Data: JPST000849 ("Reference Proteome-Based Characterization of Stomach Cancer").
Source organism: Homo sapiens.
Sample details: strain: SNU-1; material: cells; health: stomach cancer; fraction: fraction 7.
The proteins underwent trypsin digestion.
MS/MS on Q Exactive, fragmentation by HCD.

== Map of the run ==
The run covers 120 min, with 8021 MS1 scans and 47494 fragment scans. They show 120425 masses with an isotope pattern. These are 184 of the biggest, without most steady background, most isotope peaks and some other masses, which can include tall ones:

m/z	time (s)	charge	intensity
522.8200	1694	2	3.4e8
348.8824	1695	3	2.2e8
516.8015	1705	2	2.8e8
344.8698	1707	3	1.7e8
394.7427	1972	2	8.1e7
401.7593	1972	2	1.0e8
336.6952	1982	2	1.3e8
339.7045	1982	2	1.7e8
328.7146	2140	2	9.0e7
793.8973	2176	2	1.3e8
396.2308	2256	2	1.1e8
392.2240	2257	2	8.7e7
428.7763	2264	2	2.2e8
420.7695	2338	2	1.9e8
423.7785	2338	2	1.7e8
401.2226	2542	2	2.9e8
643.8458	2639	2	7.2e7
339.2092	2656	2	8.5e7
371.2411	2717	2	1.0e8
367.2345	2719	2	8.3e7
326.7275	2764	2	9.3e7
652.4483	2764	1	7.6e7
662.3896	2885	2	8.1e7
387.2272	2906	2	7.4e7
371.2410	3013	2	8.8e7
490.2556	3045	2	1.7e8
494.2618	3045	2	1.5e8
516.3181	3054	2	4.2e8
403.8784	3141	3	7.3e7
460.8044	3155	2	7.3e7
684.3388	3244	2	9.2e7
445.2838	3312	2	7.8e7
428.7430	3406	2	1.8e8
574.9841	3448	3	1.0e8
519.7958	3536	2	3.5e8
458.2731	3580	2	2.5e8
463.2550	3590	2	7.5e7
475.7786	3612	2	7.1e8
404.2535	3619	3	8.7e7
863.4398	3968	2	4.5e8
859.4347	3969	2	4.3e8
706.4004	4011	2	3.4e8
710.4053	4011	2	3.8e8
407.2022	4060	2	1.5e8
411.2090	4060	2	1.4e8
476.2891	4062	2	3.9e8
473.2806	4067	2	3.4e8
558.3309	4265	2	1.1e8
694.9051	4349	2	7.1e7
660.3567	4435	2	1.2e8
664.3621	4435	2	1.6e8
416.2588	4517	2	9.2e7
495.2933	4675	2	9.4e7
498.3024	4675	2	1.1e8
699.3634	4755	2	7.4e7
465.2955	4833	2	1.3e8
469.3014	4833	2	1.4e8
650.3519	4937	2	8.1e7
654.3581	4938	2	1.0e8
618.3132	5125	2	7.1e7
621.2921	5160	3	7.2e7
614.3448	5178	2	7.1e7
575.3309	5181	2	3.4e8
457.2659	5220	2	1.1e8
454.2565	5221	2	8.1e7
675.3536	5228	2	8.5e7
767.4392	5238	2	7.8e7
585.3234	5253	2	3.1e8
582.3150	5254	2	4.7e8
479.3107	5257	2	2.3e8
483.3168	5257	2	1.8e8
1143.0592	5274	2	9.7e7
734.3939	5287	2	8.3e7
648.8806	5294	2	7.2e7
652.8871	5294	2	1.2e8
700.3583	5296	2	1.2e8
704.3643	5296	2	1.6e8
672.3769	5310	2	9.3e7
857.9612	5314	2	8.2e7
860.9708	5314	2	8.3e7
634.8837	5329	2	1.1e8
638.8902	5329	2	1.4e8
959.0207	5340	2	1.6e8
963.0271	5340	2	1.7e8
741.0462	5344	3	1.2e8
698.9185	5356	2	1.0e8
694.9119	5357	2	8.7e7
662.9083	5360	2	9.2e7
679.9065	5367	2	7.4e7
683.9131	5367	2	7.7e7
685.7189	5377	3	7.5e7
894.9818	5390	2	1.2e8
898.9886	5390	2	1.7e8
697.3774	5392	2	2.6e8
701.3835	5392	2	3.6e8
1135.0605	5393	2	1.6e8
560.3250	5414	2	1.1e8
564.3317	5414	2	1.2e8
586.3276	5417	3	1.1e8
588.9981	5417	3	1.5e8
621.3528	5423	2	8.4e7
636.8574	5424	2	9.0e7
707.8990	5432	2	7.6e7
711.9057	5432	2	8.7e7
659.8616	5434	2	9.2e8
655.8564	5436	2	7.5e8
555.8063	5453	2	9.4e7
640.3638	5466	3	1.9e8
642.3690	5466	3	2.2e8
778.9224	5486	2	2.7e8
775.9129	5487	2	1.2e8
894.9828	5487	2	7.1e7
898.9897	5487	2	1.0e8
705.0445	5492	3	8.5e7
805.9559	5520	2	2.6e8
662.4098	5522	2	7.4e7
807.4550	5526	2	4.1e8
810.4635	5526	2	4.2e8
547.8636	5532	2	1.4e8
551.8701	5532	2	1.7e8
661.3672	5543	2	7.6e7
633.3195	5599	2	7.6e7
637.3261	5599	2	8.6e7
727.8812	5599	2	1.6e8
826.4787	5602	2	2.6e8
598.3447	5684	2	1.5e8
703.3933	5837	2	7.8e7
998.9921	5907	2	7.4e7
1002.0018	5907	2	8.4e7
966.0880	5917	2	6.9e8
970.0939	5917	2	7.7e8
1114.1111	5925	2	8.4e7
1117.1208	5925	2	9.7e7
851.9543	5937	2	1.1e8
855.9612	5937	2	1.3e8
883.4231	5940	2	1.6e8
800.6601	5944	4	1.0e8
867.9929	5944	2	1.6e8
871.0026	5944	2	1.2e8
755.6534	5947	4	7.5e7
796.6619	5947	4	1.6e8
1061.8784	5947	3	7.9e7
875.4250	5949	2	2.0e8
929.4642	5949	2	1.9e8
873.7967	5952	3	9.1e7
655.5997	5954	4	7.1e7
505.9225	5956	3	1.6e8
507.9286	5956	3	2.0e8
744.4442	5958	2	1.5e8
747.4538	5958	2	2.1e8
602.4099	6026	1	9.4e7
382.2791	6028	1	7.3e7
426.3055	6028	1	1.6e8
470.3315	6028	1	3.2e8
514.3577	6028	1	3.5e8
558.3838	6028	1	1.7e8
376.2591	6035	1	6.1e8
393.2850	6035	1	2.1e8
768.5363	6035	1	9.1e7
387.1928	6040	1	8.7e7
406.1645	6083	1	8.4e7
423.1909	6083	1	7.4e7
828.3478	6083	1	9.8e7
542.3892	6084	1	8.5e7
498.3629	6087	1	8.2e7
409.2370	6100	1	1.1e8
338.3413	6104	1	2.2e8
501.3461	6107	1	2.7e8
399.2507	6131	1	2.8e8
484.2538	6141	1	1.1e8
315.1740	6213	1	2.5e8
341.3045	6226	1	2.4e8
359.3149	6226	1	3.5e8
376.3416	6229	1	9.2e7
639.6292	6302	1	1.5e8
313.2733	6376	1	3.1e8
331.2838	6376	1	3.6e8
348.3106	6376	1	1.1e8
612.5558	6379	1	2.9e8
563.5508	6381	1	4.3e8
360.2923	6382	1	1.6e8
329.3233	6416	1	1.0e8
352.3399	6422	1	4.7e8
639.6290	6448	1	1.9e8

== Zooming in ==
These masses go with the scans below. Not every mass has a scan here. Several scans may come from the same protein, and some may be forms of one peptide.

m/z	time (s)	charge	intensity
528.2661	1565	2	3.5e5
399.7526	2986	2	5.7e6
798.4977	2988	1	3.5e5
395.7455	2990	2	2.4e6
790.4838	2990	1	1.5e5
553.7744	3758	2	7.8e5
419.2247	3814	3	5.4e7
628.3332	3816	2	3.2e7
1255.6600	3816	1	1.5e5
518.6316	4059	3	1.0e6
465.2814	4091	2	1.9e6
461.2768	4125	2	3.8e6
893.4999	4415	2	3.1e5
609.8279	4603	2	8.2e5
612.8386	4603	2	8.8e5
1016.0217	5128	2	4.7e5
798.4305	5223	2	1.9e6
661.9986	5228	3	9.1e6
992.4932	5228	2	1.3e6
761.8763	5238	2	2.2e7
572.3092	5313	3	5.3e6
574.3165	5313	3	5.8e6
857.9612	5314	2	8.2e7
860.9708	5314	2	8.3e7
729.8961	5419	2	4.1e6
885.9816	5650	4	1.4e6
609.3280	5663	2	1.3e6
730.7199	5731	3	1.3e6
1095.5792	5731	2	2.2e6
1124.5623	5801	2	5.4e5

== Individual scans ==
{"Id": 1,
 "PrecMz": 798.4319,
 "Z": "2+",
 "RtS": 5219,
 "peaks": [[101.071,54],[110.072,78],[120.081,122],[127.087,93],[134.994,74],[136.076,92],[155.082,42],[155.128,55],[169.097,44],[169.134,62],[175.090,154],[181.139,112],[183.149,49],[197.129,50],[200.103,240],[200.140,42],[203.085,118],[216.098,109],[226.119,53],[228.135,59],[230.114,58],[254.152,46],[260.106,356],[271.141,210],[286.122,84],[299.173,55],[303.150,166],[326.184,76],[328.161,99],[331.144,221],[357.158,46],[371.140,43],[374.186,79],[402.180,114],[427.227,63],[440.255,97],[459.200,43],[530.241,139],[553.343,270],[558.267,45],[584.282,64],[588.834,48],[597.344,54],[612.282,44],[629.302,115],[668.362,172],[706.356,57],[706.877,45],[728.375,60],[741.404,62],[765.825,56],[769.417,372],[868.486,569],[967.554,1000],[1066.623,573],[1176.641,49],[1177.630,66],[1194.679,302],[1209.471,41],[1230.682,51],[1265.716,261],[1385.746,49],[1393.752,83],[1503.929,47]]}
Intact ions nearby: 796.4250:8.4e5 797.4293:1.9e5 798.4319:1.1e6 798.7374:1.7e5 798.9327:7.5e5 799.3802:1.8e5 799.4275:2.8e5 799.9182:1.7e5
Best candidate: AMGAAQVVVTDLSATR(+6), probability 99%
From: Sorbitol dehydrogenase (SORD, Q00796)
Fragment ions:
| m/z | ion |
|---|---|
| 101.071 | imm(Q) |
| 175.090 | a2 |
| 181.139 | y1 |
| 200.103 | AQ internal |
| 200.140 | QV-CO internal |
| 203.085 | b2 |
| 228.135 | QV internal |
| 260.106 | b3 |
| 271.141 | AAQ internal |
| 299.173 | AQV internal |
| 303.150 | a4 |
| 328.161 | GAAQ internal |
| 331.144 | b4 |
| 374.186 | a5 |
| 402.180 | b5 |
| 440.255 | y4 |
| 530.241 | b6 |
| 553.343 | y5 |
| 588.834 | y11-H2O 2+ |
| 612.282 | b7-NH3 |
| 629.302 | b7 |
| 668.362 | y6 |
| 728.375 | b8 |
| 769.417 | y7 |
| 868.486 | y8 |
| 967.554 | y9 |
| 1066.623 | y10 |
| 1194.679 | y11 |
| 1265.716 | y12 |

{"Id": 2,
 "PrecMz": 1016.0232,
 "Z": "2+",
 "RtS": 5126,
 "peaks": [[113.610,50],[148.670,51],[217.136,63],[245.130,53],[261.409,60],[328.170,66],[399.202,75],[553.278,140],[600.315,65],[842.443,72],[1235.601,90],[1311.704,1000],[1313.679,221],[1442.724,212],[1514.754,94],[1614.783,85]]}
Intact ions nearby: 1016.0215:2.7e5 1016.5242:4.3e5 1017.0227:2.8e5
Best candidate: MLTATAMPTVATSVQSPYR(+6), probability 60%
From: Ubiquitin carboxyl-terminal hydrolase 24 (USP24, Q9UPU5), if the peptide is right
Fragment ions:
| m/z | ion |
|---|---|
| 217.136 | a2 |
| 245.130 | b2 |
| 328.170 | b3-H2O |
| 399.202 | b4-H2O |
| 842.443 | y7 |
| 1311.704 | y12 |
| 1442.724 | y13 |

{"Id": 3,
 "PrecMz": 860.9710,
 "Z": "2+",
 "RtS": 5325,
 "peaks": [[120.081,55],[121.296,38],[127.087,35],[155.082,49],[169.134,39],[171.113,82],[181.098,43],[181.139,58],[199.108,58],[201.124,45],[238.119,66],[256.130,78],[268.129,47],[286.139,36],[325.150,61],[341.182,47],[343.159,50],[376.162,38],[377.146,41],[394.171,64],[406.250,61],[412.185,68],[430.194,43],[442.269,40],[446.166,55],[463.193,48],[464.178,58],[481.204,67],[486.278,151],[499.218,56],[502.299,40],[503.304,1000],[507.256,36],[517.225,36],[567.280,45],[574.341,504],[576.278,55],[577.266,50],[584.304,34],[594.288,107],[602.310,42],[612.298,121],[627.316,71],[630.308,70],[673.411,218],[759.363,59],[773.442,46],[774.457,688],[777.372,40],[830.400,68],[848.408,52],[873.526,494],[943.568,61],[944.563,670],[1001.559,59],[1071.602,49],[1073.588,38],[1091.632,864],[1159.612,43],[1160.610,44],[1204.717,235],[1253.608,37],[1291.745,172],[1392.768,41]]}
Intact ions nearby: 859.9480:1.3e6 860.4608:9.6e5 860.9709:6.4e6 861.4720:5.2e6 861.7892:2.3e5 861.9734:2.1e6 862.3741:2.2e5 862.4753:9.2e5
Best candidate: SSGPTSLFAVTVAPPGAR(+6), probability 99%
From: Heterogeneous nuclear ribonucleoprotein U (HNRNPU, Q00839)
Fragment ions:
| m/z | ion |
|---|---|
| 120.081 | imm(F) |
| 127.087 | GP-CO internal |
| 155.082 | GP internal |
| 171.113 | AV internal |
| 181.098 | PT-H2O internal |
| 181.139 | y1 |
| 199.108 | PT internal |
| 201.124 | SL internal |
| 238.119 | GPT-H2O internal |
| 256.130 | GPT internal |
| 268.129 | PTS-H2O internal |
| 286.139 | PTS internal |
| 343.159 | SGPT internal |
| 406.250 | y4 |
| 412.185 | b5-H2O |
| 430.194 | b5 |
| 486.278 | y5-NH3 |
| 499.218 | b6-H2O |
| 503.304 | y5 |
| 517.225 | b6 |
| 574.341 | y6 |
| 612.298 | b7-H2O |
| 630.308 | b7 |
| 673.411 | y7 |
| 759.363 | b8-H2O |
| 774.457 | y8 |
| 777.372 | b8 |
| 830.400 | b9-H2O |
| 848.408 | b9 |
| 873.526 | y9 |
| 944.563 | y10 |
| 1091.632 | y11 |
| 1204.717 | y12 |
| 1291.745 | y13 |

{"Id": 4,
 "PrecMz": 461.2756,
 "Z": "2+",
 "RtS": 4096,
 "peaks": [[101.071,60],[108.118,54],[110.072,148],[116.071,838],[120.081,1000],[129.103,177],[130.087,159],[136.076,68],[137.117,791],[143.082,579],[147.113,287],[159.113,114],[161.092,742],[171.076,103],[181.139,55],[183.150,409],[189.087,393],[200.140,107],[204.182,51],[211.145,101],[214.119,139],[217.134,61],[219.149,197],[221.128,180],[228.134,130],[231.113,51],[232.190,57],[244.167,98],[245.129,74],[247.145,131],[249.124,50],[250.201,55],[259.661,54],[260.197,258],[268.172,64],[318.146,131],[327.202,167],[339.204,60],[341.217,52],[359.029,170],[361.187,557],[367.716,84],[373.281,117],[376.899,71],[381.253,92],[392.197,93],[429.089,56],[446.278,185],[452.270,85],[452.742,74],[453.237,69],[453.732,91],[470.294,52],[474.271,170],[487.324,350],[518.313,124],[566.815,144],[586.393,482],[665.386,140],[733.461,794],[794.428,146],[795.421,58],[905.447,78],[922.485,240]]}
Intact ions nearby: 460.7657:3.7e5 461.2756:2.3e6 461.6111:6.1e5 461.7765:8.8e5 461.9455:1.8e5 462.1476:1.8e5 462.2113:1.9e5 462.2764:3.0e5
Best candidate: STFVNILK, probability 99%
From: Deoxycytidine kinase (DCK, P27707)
Fragment ions:
| m/z | ion |
|---|---|
| 120.081 | imm(F) |
| 129.103 | y1-H2O |
| 130.087 | y1-NH3 |
| 147.113 | y1 |
| 161.092 | a2 |
| 171.076 | b2-H2O |
| 189.087 | b2 |
| 244.167 | y4 2+ |
| 260.197 | y2 |
| 318.146 | b3-H2O |
| 327.202 | VNI internal |
| 341.217 | NIL internal |
| 361.187 | FVN internal |
| 373.281 | y3 |
| 452.270 | precursor-H2O 2+ |
| 470.294 | y4-NH3 |
| 474.271 | FVNI internal |
| 487.324 | y4 |
| 586.393 | y5 |
| 733.461 | y6 |

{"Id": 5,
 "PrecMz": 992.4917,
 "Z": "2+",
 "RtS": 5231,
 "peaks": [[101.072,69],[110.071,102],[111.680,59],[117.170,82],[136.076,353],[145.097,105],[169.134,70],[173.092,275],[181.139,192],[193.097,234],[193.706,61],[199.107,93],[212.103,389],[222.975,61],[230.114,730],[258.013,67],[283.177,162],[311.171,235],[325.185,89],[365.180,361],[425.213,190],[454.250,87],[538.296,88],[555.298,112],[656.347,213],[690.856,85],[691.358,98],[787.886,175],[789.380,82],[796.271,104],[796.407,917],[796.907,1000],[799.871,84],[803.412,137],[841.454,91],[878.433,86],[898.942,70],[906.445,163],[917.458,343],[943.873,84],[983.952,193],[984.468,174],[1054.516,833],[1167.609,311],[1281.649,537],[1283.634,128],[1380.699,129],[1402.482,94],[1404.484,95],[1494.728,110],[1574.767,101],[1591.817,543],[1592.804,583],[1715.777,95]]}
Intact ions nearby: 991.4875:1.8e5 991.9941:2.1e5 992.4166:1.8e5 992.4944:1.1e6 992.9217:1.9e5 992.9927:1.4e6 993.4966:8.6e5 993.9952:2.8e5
Best candidate: TAGYPNVNIHNFTTSWR(+6), probability 99%
From: Spectrin beta chain, non-erythrocytic 1 (SPTBN1, Q01082)
Fragment ions:
| m/z | ion |
|---|---|
| 110.071 | imm(H) |
| 136.076 | imm(Y) |
| 145.097 | a2 |
| 173.092 | b2 |
| 181.139 | y1 |
| 212.103 | b3-H2O |
| 230.114 | b3 |
| 311.171 | PNV internal |
| 425.213 | PNVN internal |
| 454.250 | y3 |
| 538.296 | PNVNI internal |
| 555.298 | y4 |
| 656.347 | y5 |
| 690.856 | y11 2+ |
| 691.358 | y11 2+ isotope |
| 787.886 | y13-NH3 2+ |
| 796.407 | y13 2+ |
| 796.907 | y13 2+ isotope |
| 803.412 | y6 |
| 906.445 | y15 2+ |
| 917.458 | y7 |
| 1054.516 | y8 |
| 1167.609 | y9 |
| 1281.649 | y10 |
| 1380.699 | y11 |
| 1574.767 | y13-NH3 |
| 1591.817 | y13 |

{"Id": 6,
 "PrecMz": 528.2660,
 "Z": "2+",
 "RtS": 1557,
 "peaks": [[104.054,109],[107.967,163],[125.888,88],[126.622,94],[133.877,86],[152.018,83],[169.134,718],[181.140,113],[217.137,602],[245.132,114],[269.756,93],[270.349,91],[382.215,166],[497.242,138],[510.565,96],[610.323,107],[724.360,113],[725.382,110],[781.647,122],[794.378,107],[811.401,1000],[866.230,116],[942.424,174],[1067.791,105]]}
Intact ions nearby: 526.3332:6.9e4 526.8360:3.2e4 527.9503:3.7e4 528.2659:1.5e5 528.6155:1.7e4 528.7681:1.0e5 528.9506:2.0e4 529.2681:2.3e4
Best candidate: LMSNLDSNR(+6), probability 99%
From: Protein S100-A4 (S100A4, P26447)
Fragment ions:
| m/z | ion |
|---|---|
| 104.054 | imm(M) |
| 181.140 | y1 |
| 217.137 | a2 |
| 245.132 | b2 |
| 382.215 | y3 |
| 497.242 | y4 |
| 610.323 | y5 |
| 724.360 | y6 |
| 794.378 | y7-NH3 |
| 811.401 | y7 |
| 942.424 | y8 |

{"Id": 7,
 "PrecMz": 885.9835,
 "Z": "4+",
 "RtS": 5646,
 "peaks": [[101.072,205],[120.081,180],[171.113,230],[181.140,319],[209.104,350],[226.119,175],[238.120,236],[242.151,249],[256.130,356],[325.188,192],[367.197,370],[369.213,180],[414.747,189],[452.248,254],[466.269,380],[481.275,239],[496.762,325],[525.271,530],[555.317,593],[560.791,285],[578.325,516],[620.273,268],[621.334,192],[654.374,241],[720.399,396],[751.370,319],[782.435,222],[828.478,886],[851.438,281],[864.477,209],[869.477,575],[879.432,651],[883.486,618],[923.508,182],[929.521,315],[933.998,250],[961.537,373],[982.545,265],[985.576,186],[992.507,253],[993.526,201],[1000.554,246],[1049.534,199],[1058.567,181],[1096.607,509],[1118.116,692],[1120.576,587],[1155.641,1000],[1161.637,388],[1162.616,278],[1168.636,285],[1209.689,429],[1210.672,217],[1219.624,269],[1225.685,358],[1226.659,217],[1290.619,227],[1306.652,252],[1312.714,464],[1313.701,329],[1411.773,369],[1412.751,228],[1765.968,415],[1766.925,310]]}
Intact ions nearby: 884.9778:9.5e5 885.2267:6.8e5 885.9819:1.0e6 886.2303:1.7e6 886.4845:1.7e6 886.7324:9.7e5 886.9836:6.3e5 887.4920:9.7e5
Best candidate: AHSSPASLQLGAVSPGTLTPTGVVSGPAATPTAQHLR(+6), probability 90%
From: Transcriptional coactivator YAP1 (YAP1, P46937)
Fragment ions:
| m/z | ion |
|---|---|
| 101.072 | imm(Q) |
| 171.113 | LG internal |
| 181.140 | y1 |
| 209.104 | b2 |
| 226.119 | GPA internal |
| 238.120 | SPA-H2O internal |
| 242.151 | LQ internal |
| 256.130 | SPA internal |
| 369.213 | PASL internal |
| 414.747 | y7 2+ |
| 496.762 | b10 2+ |
| 525.271 | b11 2+ |
| 560.791 | b12 2+ |
| 620.273 | b7-H2O |
| 751.370 | b8 |
| 828.478 | y7 |
| 851.438 | a9 |
| 879.432 | b9 |
| 883.486 | y18 2+ |
| 929.521 | y8 |
| 933.998 | y19 2+ |
| 982.545 | y9-H2O |
| 992.507 | b10 |
| 1000.554 | y9 |
| 1049.534 | b11 |
| 1118.116 | y23 2+ |
| 1120.576 | b12 |
| 1161.637 | y24 2+ |
| 1168.636 | y11 |
| 1219.624 | b13 |
| 1225.685 | y12 |
| 1226.659 | b27-H2O 2+ |
| 1306.652 | b14 |
| 1312.714 | y13 |
| 1411.773 | y14 |
| 1765.968 | y18 |

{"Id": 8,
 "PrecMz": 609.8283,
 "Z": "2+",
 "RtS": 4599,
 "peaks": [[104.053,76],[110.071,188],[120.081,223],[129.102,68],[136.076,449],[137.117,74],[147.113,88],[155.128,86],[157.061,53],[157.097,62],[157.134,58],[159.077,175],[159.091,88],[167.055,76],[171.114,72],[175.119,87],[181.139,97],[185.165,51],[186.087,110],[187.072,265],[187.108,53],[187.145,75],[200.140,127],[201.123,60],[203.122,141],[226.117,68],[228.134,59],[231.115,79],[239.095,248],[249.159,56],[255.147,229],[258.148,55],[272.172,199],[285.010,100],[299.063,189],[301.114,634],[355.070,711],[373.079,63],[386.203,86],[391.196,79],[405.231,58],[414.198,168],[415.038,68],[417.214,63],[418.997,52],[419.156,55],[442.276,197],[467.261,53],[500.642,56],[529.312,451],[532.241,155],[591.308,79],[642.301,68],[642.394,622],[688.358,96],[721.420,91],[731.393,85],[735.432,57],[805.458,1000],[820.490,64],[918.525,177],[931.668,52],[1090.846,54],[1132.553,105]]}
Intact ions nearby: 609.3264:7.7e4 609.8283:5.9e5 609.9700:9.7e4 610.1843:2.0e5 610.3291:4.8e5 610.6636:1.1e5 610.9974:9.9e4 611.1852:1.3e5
Best candidate: DANLYISGLPR, probability 99%
From: ELAV-like protein 1 (ELAVL1, Q15717)
Fragment ions:
| m/z | ion |
|---|---|
| 136.076 | imm(Y) |
| 159.077 | a2 |
| 171.114 | GL internal |
| 175.119 | y1 |
| 186.087 | AN internal |
| 187.072 | b2 |
| 200.140 | NL-CO internal |
| 201.123 | IS internal |
| 228.134 | NL internal |
| 255.147 | y2-NH3 |
| 272.172 | y2 |
| 301.114 | b3 |
| 386.203 | a4 |
| 391.196 | NLY internal |
| 414.198 | b4 |
| 442.276 | y4 |
| 529.312 | y5 |
| 642.394 | y6 |
| 805.458 | y7 |

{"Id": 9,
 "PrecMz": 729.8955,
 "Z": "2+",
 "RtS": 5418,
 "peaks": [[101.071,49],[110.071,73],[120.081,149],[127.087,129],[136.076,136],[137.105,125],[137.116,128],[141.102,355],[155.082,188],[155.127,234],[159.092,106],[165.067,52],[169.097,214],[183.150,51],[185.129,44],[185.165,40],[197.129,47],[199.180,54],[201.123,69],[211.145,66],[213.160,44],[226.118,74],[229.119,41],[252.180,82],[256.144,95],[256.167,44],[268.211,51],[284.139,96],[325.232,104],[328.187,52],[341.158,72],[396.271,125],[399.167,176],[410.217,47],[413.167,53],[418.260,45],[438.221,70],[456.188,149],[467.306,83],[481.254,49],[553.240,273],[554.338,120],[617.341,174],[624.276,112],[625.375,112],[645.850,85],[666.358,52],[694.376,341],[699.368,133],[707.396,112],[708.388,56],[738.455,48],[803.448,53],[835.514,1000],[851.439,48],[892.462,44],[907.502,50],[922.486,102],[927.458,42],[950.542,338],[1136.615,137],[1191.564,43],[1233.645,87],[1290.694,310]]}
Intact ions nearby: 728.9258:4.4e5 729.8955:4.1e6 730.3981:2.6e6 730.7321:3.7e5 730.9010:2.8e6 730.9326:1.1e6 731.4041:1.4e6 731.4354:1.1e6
Best candidate: APGPWDPLASAAGLK(+8), probability 99%
From: DnaJ homolog subfamily B member 6 (DNAJB6, O75190)
Fragment ions:
| m/z | ion |
|---|---|
| 127.087 | PG-CO internal |
| 137.116 | y1-H2O |
| 141.102 | a2 |
| 155.082 | PG internal |
| 155.127 | y1 |
| 159.092 | imm(W) |
| 169.097 | b2 |
| 183.150 | PL-CO internal |
| 185.129 | LA internal |
| 211.145 | PL internal |
| 226.118 | b3 |
| 256.144 | PW-CO internal |
| 268.211 | y2 |
| 284.139 | PW internal |
| 325.232 | y3 |
| 341.158 | GPW internal |
| 396.271 | y4 |
| 399.167 | PWD internal |
| 418.260 | y9 2+ |
| 456.188 | GPWD internal |
| 467.306 | y5 |
| 553.240 | PGPWD internal |
| 554.338 | y6 |
| 617.341 | y12 2+ |
| 624.276 | b6 |
| 625.375 | y7 |
| 645.850 | y13 2+ |
| 694.376 | y14 2+ |
| 738.455 | y8 |
| 835.514 | y9 |
| 950.542 | y10 |
| 1136.615 | y11 |
| 1290.694 | y13 |

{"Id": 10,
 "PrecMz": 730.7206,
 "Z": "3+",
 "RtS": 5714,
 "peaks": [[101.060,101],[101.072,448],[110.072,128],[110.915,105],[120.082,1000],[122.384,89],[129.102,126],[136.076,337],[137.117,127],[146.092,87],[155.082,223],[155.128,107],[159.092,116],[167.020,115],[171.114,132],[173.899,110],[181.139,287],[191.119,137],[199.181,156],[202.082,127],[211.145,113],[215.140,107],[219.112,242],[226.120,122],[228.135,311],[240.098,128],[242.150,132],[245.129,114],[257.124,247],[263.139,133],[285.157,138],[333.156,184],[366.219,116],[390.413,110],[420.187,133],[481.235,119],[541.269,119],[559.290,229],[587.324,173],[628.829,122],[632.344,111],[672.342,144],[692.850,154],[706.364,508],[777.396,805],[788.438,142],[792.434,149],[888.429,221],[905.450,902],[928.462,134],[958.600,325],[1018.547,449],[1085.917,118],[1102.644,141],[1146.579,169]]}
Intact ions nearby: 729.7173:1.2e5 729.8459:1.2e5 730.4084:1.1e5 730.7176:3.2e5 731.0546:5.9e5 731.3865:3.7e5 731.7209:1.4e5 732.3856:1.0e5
Best candidate: FANSLVGVQQQLQAFNTYR(+6), probability 99%
From: Spectrin beta chain, non-erythrocytic 1 (SPTBN1, Q01082)
Fragment ions:
| m/z | ion |
|---|---|
| 101.072 | imm(Q) |
| 120.082 | imm(F) |
| 136.076 | imm(Y) |
| 181.139 | y1 |
| 191.119 | a2 |
| 202.082 | NS internal |
| 219.112 | b2 |
| 228.135 | VQ internal |
| 242.150 | QL internal |
| 257.124 | QQ internal |
| 285.157 | GVQ internal |
| 333.156 | b3 |
| 420.187 | b4 |
| 559.290 | y4 |
| 628.829 | y10-H2O 2+ |
| 632.344 | b6 |
| 672.342 | b7-NH3 |
| 692.850 | y11-H2O 2+ |
| 706.364 | y5 |
| 777.396 | y6 |
| 788.438 | b8 |
| 888.429 | y7-NH3 |
| 905.450 | y7 |
| 1018.547 | y8 |
| 1146.579 | y9 |

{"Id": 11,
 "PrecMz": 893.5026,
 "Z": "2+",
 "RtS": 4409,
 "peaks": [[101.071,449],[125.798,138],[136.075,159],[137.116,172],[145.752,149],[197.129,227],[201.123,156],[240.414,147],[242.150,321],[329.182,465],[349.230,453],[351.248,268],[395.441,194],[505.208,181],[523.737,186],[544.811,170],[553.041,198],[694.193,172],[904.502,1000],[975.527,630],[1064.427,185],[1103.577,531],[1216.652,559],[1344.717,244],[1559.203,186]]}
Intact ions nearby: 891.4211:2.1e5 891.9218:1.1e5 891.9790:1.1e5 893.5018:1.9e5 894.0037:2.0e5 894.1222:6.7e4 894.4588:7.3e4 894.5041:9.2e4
Best candidate: SLQLQLQAPSGNTVPAR(+6), probability 99%
From: AP-1 complex subunit gamma-like 2 (AP1G2, O75843)
Fragment ions:
| m/z | ion |
|---|---|
| 101.071 | imm(Q) |
| 197.129 | VP internal |
| 201.123 | b2 |
| 242.150 | LQ internal |
| 329.182 | b3 |
| 349.230 | y3 |
| 904.502 | y9 |
| 975.527 | y10 |
| 1103.577 | y11 |
| 1216.652 | y12 |
| 1344.717 | y13 |

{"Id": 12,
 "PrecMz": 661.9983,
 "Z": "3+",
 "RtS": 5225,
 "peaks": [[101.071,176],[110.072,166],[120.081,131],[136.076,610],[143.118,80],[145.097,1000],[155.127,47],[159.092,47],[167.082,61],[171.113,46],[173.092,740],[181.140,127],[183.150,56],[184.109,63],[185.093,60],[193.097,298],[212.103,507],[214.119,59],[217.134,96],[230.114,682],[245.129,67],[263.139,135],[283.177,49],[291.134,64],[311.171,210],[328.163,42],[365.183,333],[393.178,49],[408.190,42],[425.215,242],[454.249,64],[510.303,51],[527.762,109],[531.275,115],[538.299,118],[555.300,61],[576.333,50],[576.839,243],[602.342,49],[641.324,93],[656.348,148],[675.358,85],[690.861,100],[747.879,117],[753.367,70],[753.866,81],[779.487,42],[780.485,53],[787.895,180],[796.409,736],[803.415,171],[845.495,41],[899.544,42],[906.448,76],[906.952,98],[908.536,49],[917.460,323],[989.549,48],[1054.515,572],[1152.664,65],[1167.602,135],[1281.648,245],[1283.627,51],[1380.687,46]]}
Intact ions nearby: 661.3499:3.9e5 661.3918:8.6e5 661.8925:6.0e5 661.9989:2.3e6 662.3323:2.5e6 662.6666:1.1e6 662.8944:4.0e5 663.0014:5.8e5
The same neutral mass as scan 5, at another charge and at about the same time. Recurring here: that scan's y6, y7, y8, y9, y10, y11 2+, y13 2+ and y15 2+.
Best candidate: TAGYPNVNIHNFTTSWR(+6), probability 99%
From: Spectrin beta chain, non-erythrocytic 1 (SPTBN1, Q01082)
Fragment ions:
| m/z | ion |
|---|---|
| 110.072 | imm(H) |
| 120.081 | imm(F) |
| 136.076 | imm(Y) |
| 145.097 | a2 |
| 159.092 | imm(W) |
| 173.092 | b2 |
| 181.140 | y1 |
| 212.103 | b3-H2O |
| 214.119 | NV internal |
| 230.114 | b3 |
| 311.171 | PNV internal |
| 328.163 | NVN internal |
| 365.183 | a4 |
| 393.178 | b4 |
| 425.215 | PNVN internal |
| 454.249 | y3 |
| 527.762 | y8 2+ |
| 538.299 | PNVNI internal |
| 555.300 | y4 |
| 641.324 | y10 2+ |
| 656.348 | y5 |
| 675.358 | PNVNIH internal |
| 690.861 | y11 2+ |
| 747.879 | y12 2+ |
| 787.895 | y13-NH3 2+ |
| 796.409 | y13 2+ |
| 803.415 | y6 |
| 906.448 | y15 2+ |
| 906.952 | y15 2+ isotope |
| 917.460 | y7 |
| 1054.515 | y8 |
| 1167.602 | y9 |
| 1281.648 | y10 |

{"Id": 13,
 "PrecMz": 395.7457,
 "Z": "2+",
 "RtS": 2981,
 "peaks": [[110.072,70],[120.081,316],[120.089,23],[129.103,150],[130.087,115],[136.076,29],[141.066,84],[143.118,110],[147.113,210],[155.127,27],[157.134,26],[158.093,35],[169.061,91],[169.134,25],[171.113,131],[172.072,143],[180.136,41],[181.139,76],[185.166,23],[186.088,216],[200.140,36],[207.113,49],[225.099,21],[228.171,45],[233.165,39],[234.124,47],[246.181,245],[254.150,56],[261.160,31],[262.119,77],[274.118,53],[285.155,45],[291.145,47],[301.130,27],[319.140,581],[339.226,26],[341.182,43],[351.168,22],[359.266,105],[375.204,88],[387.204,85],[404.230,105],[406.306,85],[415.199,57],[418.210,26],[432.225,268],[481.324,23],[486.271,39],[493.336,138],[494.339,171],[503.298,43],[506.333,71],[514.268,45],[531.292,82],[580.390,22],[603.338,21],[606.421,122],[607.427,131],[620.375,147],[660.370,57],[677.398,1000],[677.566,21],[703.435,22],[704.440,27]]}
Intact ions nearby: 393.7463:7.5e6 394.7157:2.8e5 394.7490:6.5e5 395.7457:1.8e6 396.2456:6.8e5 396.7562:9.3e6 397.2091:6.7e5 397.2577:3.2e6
Best candidate: IGNFIVK, probability 99%
From: Sorbitol dehydrogenase (SORD, Q00796)
Fragment ions:
| m/z | ion |
|---|---|
| 120.081 | imm(F) |
| 129.103 | y1-H2O |
| 130.087 | y1-NH3 |
| 143.118 | a2 |
| 147.113 | y1 |
| 171.113 | b2 |
| 172.072 | GN internal |
| 228.171 | y2-H2O |
| 233.165 | FI-CO internal |
| 234.124 | NF-CO internal |
| 246.181 | y2 |
| 261.160 | FI internal |
| 262.119 | NF internal |
| 285.155 | b3 |
| 319.140 | GNF internal |
| 359.266 | y3 |
| 375.204 | NFI internal |
| 404.230 | a4 |
| 415.199 | b4-NH3 |
| 432.225 | b4 |
| 506.333 | y4 |
| 620.375 | y5 |
| 660.370 | y6-NH3 |
| 677.398 | y6 |

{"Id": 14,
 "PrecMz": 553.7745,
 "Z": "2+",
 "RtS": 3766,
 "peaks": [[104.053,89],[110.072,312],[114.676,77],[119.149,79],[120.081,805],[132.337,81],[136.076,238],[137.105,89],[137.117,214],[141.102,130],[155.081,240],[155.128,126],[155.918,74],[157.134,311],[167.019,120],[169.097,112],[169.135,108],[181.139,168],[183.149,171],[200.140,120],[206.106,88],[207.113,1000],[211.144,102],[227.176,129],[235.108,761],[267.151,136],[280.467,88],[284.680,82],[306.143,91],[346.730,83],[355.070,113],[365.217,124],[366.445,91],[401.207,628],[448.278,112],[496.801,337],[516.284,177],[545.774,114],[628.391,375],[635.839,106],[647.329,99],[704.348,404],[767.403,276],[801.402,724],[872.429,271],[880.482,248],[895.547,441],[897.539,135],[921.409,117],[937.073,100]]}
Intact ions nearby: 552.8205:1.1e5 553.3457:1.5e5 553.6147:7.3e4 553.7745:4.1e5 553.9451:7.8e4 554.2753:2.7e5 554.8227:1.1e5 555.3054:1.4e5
Best candidate: SFAPGMSTFR(+6), probability 99%
From: Ubiquitin carboxyl-terminal hydrolase 24 (USP24, Q9UPU5)
Fragment ions:
| m/z | ion |
|---|---|
| 104.053 | imm(M) |
| 120.081 | imm(F) |
| 141.102 | AP-CO internal |
| 155.081 | PG internal |
| 169.097 | AP internal |
| 181.139 | y1 |
| 207.113 | a2 |
| 235.108 | b2 |
| 306.143 | b3 |
| 401.207 | y7 2+ |
| 516.284 | y4 |
| 647.329 | y5 |
| 704.348 | y6 |
| 801.402 | y7 |
| 872.429 | y8 |

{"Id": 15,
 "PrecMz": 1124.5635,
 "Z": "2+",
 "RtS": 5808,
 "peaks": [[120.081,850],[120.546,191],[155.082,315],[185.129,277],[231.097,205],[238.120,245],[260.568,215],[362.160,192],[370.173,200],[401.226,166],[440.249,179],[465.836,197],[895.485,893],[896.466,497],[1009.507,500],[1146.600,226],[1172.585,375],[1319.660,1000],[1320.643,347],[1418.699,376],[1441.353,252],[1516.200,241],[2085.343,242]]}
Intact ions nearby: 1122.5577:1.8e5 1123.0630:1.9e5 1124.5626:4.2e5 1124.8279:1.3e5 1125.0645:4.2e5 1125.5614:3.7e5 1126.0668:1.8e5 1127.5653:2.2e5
Best candidate: IAFPSANEVFYNPVQEFNR(+6), probability 90%
From: tRNA (guanine(26)-N(2))-dimethyltransferase (TRMT1, Q9NXH9)
Fragment ions:
| m/z | ion |
|---|---|
| 120.081 | imm(F) |
| 185.129 | b2 |
| 370.173 | PSAN internal |
| 895.485 | y7 |
| 1009.507 | y8 |
| 1172.585 | y9 |
| 1319.660 | y10 |
| 1418.699 | y11 |

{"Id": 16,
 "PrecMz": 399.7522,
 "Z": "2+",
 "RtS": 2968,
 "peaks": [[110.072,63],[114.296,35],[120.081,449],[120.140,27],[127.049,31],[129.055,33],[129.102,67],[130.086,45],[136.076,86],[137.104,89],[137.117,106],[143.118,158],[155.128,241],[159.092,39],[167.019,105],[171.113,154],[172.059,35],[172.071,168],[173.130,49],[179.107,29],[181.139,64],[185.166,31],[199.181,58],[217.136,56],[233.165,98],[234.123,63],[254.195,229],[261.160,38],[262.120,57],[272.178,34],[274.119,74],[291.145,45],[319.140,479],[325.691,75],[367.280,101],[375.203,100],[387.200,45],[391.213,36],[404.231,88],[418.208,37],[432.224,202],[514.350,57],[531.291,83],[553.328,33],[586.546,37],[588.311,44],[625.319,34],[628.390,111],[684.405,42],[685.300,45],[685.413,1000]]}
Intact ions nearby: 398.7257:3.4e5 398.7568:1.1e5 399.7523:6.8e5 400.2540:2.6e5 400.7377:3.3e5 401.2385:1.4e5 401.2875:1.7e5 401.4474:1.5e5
Against scan 13, this peptide measures about 8.01 Da heavier. The peaks in common include that scan's b2 and b4. Shifted by that mass: that scan's y1 to 155.128, y2 to 254.195, y3 to 367.280, y4 to 514.350, y5 to 628.390.
Best candidate: IGNFIVK(+8), probability 99%
From: Sorbitol dehydrogenase (SORD, Q00796)
Fragment ions:
| m/z | ion |
|---|---|
| 120.081 | imm(F) |
| 137.117 | y1-H2O |
| 143.118 | a2 |
| 155.128 | y1 |
| 171.113 | b2 |
| 172.071 | GN internal |
| 233.165 | FI-CO internal |
| 234.123 | NF-CO internal |
| 254.195 | y2 |
| 261.160 | FI internal |
| 262.120 | NF internal |
| 319.140 | GNF internal |
| 367.280 | y3 |
| 375.203 | NFI internal |
| 404.231 | a4 |
| 432.224 | b4 |
| 514.350 | y4 |
| 628.390 | y5 |
| 685.413 | y6 |

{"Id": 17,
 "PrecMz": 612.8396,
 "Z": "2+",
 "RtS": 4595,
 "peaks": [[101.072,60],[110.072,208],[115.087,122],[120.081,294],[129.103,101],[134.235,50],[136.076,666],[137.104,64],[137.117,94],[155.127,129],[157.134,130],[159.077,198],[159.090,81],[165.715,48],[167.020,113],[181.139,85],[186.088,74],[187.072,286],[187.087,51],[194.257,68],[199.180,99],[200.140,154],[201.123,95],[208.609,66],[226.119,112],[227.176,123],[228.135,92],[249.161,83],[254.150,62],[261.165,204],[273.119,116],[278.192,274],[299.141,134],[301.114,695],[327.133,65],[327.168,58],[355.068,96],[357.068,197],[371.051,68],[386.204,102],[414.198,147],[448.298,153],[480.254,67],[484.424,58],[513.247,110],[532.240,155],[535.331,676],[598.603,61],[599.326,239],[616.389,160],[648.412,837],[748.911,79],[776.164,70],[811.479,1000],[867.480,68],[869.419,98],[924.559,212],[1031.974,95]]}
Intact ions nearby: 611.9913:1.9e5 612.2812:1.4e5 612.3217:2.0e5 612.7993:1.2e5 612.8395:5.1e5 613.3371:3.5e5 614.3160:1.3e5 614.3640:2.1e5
Relative to scan 8, this peptide measures about 6.02 Da heavier. The peaks in common include that scan's b2, b3 and b4. Shifted by that mass: that scan's y1 to 181.139, y2 to 278.192, y4 to 448.298, y5 to 535.331, y6 to 648.412.
Best candidate: DANLYISGLPR(+6), probability 99%
From: ELAV-like protein 1 (ELAVL1, Q15717)
Fragment ions:
| m/z | ion |
|---|---|
| 136.076 | imm(Y) |
| 159.077 | a2 |
| 181.139 | y1 |
| 186.088 | AN internal |
| 187.072 | b2 |
| 200.140 | NL-CO internal |
| 201.123 | IS internal |
| 228.135 | NL internal |
| 261.165 | y2-NH3 |
| 273.119 | a3 |
| 278.192 | y2 |
| 301.114 | b3 |
| 386.204 | a4 |
| 414.198 | b4 |
| 448.298 | y4 |
| 535.331 | y5 |
| 648.412 | y6 |
| 811.479 | y7 |
| 924.559 | y8 |

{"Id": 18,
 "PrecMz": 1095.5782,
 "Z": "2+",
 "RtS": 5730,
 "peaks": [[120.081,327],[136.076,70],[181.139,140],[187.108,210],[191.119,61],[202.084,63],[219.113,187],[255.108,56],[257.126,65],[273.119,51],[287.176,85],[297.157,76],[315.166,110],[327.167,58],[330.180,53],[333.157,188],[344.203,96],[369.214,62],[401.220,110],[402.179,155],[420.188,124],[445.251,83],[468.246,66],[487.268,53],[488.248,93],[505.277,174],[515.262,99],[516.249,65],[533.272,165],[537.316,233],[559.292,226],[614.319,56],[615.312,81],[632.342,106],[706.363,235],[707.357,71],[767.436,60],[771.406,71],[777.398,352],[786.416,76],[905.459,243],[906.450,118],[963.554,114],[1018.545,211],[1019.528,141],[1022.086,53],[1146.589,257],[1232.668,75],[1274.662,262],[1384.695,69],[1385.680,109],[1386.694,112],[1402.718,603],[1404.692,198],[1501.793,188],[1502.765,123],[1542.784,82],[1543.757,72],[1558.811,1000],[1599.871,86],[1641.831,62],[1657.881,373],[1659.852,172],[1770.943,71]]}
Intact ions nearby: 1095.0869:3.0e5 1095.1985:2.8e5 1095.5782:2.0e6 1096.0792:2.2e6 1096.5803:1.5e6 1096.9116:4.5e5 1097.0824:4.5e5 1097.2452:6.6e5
The same neutral mass as scan 10, at another charge and at about the same time. The peaks in common include scan 10's b4, b6, y1, y4, y5, y6, y7 and y8.
Best candidate: FANSLVGVQQQLQAFNTYR(+6), probability 99%
From: Spectrin beta chain, non-erythrocytic 1 (SPTBN1, Q01082)
Fragment ions:
| m/z | ion |
|---|---|
| 120.081 | imm(F) |
| 136.076 | imm(Y) |
| 181.139 | y1 |
| 191.119 | a2 |
| 202.084 | NS internal |
| 219.113 | b2 |
| 255.108 | ANS-H2O internal |
| 257.126 | QQ internal |
| 273.119 | ANS internal |
| 297.157 | NSL-H2O internal |
| 315.166 | NSL internal |
| 333.157 | b3 |
| 344.203 | y2 |
| 402.179 | b4-H2O |
| 420.188 | b4 |
| 445.251 | y3 |
| 505.277 | a5 |
| 515.262 | b5-H2O |
| 516.249 | b5-NH3 |
| 533.272 | b5 |
| 559.292 | y4 |
| 615.312 | b6-NH3 |
| 632.342 | b6 |
| 706.363 | y5 |
| 771.406 | b8-NH3 |
| 777.398 | y6 |
| 905.459 | y7 |
| 1018.545 | y8 |
| 1274.662 | y10 |
| 1385.680 | y11-NH3 |
| 1386.694 | y11-NH3 isotope |
| 1402.718 | y11 |
| 1501.793 | y12 |
| 1558.811 | y13 |
| 1657.881 | y14 |

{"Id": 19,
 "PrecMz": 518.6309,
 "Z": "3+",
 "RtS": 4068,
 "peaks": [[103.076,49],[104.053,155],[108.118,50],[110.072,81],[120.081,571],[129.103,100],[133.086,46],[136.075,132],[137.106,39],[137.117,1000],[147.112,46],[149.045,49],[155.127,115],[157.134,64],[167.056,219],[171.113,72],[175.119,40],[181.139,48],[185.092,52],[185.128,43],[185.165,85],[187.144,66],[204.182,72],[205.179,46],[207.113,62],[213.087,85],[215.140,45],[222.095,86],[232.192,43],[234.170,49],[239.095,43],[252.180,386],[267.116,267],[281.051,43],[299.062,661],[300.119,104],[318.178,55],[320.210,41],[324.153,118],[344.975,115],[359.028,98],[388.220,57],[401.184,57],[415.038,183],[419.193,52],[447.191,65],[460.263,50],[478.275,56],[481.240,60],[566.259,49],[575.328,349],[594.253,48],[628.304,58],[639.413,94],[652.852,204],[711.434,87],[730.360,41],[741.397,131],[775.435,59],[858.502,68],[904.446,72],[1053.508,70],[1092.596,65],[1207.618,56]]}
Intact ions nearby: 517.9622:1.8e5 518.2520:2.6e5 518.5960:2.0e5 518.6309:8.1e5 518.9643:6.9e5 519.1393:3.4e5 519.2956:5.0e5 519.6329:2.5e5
Best candidate: K(+8)LPDSFFK(+8)PPEPK(+8), probability 99%
From: Transcriptional coactivator YAP1 (YAP1, P46937)
Fragment ions:
| m/z | ion |
|---|---|
| 120.081 | imm(F) |
| 137.117 | y1-H2O |
| 155.127 | y1 |
| 232.192 | b2-H2O |
| 234.170 | y2-H2O |
| 252.180 | y2 |
| 300.119 | PDS internal |
| 324.153 | PPE internal |
| 460.263 | y4-H2O |
| 478.275 | y4 |
| 575.328 | y5 |
| 594.253 | PDSFF internal |
| 652.852 | y11 2+ |
| 711.434 | y6 |
| 730.360 | PDSFFK(+8) internal |
| 858.502 | y7 |
| 1092.596 | y9 |
| 1207.618 | y10 |

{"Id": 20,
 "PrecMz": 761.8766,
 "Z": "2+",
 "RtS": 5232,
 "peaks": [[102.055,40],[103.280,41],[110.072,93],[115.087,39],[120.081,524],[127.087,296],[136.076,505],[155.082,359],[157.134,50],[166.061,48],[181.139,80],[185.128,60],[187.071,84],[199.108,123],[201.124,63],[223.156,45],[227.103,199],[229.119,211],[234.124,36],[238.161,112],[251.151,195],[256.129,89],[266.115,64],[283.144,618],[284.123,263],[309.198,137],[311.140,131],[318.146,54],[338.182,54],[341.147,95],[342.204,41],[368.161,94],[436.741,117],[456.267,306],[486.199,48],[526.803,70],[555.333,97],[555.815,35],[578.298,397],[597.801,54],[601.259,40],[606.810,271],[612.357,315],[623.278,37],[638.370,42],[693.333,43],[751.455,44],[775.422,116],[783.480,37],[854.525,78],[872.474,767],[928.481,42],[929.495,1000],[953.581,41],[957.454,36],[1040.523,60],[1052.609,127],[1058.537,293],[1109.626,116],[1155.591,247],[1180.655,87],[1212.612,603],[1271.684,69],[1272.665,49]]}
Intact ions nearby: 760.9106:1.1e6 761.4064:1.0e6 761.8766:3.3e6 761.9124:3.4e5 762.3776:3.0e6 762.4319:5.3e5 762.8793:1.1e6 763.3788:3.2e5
Best candidate: FYGPEGPYGVFAGR(+6), probability 99%
From: Membrane-associated progesterone receptor component 1 (PGRMC1, O00264)
Fragment ions:
| m/z | ion |
|---|---|
| 102.055 | imm(E) |
| 120.081 | imm(F) |
| 127.087 | GP-CO internal |
| 136.076 | imm(Y) |
| 155.082 | GP internal |
| 181.139 | y1 |
| 187.071 | EG internal |
| 199.108 | PE-CO internal |
| 227.103 | PE internal |
| 238.161 | y2 |
| 266.115 | GPE-H2O internal |
| 283.144 | a2 |
| 284.123 | GPE internal |
| 309.198 | y3 |
| 311.140 | b2 |
| 318.146 | YGP internal |
| 341.147 | GPEG internal |
| 368.161 | b3 |
| 436.741 | y8 2+ |
| 456.267 | y4 |
| 555.333 | y5 |
| 578.298 | y11 2+ |
| 597.801 | y12-H2O 2+ |
| 601.259 | PEGPYG internal |
| 606.810 | y12 2+ |
| 612.357 | y6 |
| 775.422 | y7 |
| 872.474 | y8 |
| 929.495 | y9 |
| 1040.523 | y10-H2O |
| 1058.537 | y10 |
| 1155.591 | y11 |
| 1212.612 | y12 |

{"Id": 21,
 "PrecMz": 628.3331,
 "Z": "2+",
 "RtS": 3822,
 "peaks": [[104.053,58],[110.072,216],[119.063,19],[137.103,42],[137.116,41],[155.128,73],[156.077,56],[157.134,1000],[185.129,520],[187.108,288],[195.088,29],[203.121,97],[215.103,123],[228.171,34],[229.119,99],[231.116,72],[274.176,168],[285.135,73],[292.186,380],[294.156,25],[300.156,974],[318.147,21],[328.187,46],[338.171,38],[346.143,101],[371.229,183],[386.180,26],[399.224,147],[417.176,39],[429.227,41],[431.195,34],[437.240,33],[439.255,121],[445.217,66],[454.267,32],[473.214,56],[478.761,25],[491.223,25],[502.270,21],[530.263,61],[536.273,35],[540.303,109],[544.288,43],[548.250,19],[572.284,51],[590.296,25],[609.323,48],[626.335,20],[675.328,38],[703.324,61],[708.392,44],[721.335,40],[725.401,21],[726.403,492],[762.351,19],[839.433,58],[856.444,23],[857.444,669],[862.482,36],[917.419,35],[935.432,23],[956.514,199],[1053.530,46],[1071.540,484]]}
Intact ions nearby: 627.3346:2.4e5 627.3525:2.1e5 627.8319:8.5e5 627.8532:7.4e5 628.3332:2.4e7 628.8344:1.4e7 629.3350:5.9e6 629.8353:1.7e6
Best candidate: ALDVMVSTFHK(+8), probability 99%
From: Protein S100-A4 (S100A4, P26447)
Fragment ions:
| m/z | ion |
|---|---|
| 104.053 | imm(M) |
| 110.072 | imm(H) |
| 137.116 | y1-H2O |
| 155.128 | y1 |
| 157.134 | a2 |
| 185.129 | b2 |
| 187.108 | VS internal |
| 203.121 | VM-CO internal |
| 215.103 | DV internal |
| 229.119 | LD internal |
| 231.116 | VM internal |
| 274.176 | y2-H2O |
| 285.135 | FH internal |
| 292.186 | y2 |
| 300.156 | b3 |
| 318.147 | MVS internal |
| 328.187 | LDV internal |
| 346.143 | DVM internal |
| 371.229 | a4 |
| 386.180 | TFH internal |
| 399.224 | b4 |
| 429.227 | y7 2+ |
| 439.255 | y3 |
| 473.214 | STFH internal |
| 478.761 | y8 2+ |
| 502.270 | a5 |
| 530.263 | b5 |
| 536.273 | y9 2+ |
| 540.303 | y4 |
| 609.323 | y5-H2O |
| 708.392 | y6-H2O |
| 726.403 | y6 |
| 839.433 | y7-H2O |
| 857.444 | y7 |
| 956.514 | y8 |
| 1053.530 | y9-H2O |
| 1071.540 | y9 |

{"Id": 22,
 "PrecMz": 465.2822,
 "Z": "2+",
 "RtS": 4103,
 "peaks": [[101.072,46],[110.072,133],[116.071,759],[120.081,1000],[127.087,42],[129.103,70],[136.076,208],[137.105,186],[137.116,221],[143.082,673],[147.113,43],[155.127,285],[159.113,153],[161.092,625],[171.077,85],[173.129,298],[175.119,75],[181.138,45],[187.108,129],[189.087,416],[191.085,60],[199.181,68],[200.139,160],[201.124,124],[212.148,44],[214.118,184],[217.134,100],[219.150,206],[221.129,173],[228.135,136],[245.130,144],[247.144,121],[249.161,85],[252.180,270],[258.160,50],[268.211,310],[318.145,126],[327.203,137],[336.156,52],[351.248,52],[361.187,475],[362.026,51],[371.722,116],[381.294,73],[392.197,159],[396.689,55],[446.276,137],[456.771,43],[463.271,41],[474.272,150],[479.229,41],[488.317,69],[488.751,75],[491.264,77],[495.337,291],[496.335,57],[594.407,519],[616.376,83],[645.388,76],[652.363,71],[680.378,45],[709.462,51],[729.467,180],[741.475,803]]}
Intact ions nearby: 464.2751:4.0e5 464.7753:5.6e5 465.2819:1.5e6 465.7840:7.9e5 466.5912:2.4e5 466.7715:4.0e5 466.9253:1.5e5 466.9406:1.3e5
Against scan 4, this peptide measures about 8.01 Da heavier. Recurring here: scan 4's b2. Shifted by that mass: that scan's y1 to 155.127, y2 to 268.211, y3 to 381.294, y4 to 495.337, y5 to 594.407.
Best candidate: STFVNILK(+8), probability 99%
From: Deoxycytidine kinase (DCK, P27707)
Fragment ions:
| m/z | ion |
|---|---|
| 120.081 | imm(F) |
| 137.116 | y1-H2O |
| 155.127 | y1 |
| 161.092 | a2 |
| 171.077 | b2-H2O |
| 189.087 | b2 |
| 268.211 | y2 |
| 318.145 | b3-H2O |
| 327.203 | VNI internal |
| 336.156 | b3 |
| 361.187 | FVN internal |
| 381.294 | y3 |
| 456.771 | precursor-NH3 2+ |
| 474.272 | FVNI internal |
| 495.337 | y4 |
| 594.407 | y5 |
| 741.475 | y6 |

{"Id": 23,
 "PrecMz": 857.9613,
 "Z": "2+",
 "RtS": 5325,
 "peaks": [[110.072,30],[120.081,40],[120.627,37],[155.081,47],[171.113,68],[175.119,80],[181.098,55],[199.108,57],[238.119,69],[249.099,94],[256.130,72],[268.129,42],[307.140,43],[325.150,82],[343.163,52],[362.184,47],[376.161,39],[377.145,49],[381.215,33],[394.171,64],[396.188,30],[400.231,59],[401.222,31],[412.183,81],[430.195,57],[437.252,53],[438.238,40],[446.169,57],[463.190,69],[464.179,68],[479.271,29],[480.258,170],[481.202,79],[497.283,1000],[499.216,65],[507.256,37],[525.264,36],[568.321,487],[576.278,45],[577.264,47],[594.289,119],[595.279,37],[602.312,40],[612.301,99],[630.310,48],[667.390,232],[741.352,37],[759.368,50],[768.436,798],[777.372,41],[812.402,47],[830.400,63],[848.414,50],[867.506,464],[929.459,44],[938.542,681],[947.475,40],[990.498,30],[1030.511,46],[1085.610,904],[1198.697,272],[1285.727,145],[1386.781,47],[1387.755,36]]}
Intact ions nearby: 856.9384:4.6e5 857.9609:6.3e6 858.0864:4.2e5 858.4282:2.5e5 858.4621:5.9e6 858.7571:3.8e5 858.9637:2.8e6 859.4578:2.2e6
Against scan 3, this peptide measures about 6.02 Da lighter. The peaks in common include that scan's b5, b7, b8 and b9. Shifted by that mass: that scan's y1 to 175.119, y4 to 400.231, y5 to 497.283, y6 to 568.321, y7 to 667.390.
Best candidate: SSGPTSLFAVTVAPPGAR, probability 99%
From: Heterogeneous nuclear ribonucleoprotein U (HNRNPU, Q00839)
Fragment ions:
| m/z | ion |
|---|---|
| 120.081 | imm(F) |
| 155.081 | GP internal |
| 171.113 | AV internal |
| 175.119 | y1 |
| 181.098 | PT-H2O internal |
| 199.108 | PT internal |
| 238.119 | GPT-H2O internal |
| 256.130 | GPT internal |
| 343.163 | SGPT internal |
| 400.231 | y4 |
| 412.183 | b5-H2O |
| 430.195 | b5 |
| 480.258 | y5-NH3 |
| 497.283 | y5 |
| 499.216 | b6-H2O |
| 568.321 | y6 |
| 602.312 | a7 |
| 612.301 | b7-H2O |
| 630.310 | b7 |
| 667.390 | y7 |
| 759.368 | b8-H2O |
| 768.436 | y8 |
| 777.372 | b8 |
| 830.400 | b9-H2O |
| 848.414 | b9 |
| 867.506 | y9 |
| 938.542 | y10 |
| 947.475 | b10 |
| 1085.610 | y11 |
| 1198.697 | y12 |
| 1285.727 | y13 |
| 1386.781 | y14 |

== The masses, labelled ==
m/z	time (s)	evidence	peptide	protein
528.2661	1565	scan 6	LMSNLDSNR(+6)	S100A4
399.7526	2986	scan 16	IGNFIVK(+8)	SORD
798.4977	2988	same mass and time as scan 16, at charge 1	IGNFIVK(+8)	SORD
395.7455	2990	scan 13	IGNFIVK	SORD
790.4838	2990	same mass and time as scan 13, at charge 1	IGNFIVK	SORD
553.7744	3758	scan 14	SFAPGMSTFR(+6)	USP24
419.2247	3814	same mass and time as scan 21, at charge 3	ALDVMVSTFHK(+8)	S100A4
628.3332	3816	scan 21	ALDVMVSTFHK(+8)	S100A4
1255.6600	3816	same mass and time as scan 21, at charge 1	ALDVMVSTFHK(+8)	S100A4
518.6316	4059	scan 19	K(+8)LPDSFFK(+8)PPEPK(+8)	YAP1
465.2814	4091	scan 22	STFVNILK(+8)	DCK
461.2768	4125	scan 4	STFVNILK	DCK
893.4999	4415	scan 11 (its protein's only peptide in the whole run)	SLQLQLQAPSGNTVPAR(+6)	AP1G2 (rests on one peptide)
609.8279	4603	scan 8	DANLYISGLPR	ELAVL1
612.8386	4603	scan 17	DANLYISGLPR(+6)	ELAVL1
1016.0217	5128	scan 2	MLTATAMPTVATSVQSPYR(+6) (uncertain)	USP24, if the peptide is right
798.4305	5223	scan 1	AMGAAQVVVTDLSATR(+6)	SORD
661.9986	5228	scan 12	TAGYPNVNIHNFTTSWR(+6)	SPTBN1
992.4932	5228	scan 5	TAGYPNVNIHNFTTSWR(+6)	SPTBN1
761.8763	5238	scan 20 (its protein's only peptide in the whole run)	FYGPEGPYGVFAGR(+6)	PGRMC1 (rests on one peptide)
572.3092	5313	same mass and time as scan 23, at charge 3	SSGPTSLFAVTVAPPGAR	HNRNPU
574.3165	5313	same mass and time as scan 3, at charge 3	SSGPTSLFAVTVAPPGAR(+6)	HNRNPU
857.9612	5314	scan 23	SSGPTSLFAVTVAPPGAR	HNRNPU
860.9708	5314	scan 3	SSGPTSLFAVTVAPPGAR(+6)	HNRNPU
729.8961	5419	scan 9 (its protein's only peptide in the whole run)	APGPWDPLASAAGLK(+8)	DNAJB6 (rests on one peptide)
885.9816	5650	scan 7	AHSSPASLQLGAVSPGTLTPTGVVSGPAATPTAQHLR(+6)	YAP1
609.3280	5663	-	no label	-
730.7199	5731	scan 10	FANSLVGVQQQLQAFNTYR(+6)	SPTBN1
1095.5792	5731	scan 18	FANSLVGVQQQLQAFNTYR(+6)	SPTBN1
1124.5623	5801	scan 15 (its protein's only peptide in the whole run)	IAFPSANEVFYNPVQEFNR(+6)	TRMT1 (rests on one peptide)

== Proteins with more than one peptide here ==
- Scans 1, 13 and 16: 2 peptides of Sorbitol dehydrogenase (SORD, Q00796). These scans cover residues 57-63 and 194-209 of its 357 residues.
- Scans 5, 10, 12 and 18: 2 peptides of Spectrin beta chain, non-erythrocytic 1 (SPTBN1, Q01082). These scans cover residues 187-203 and 330-348 of its 2364 residues.
- Scans 6 and 21: 2 peptides of Protein S100-A4 (S100A4, P26447). These scans cover residues 8-18 and 58-66 of its 101 residues.
- Scans 7 and 19: 2 peptides of Transcriptional coactivator YAP1 (YAP1, P46937). These scans cover residues 90-102 and 125-161 of its 504 residues.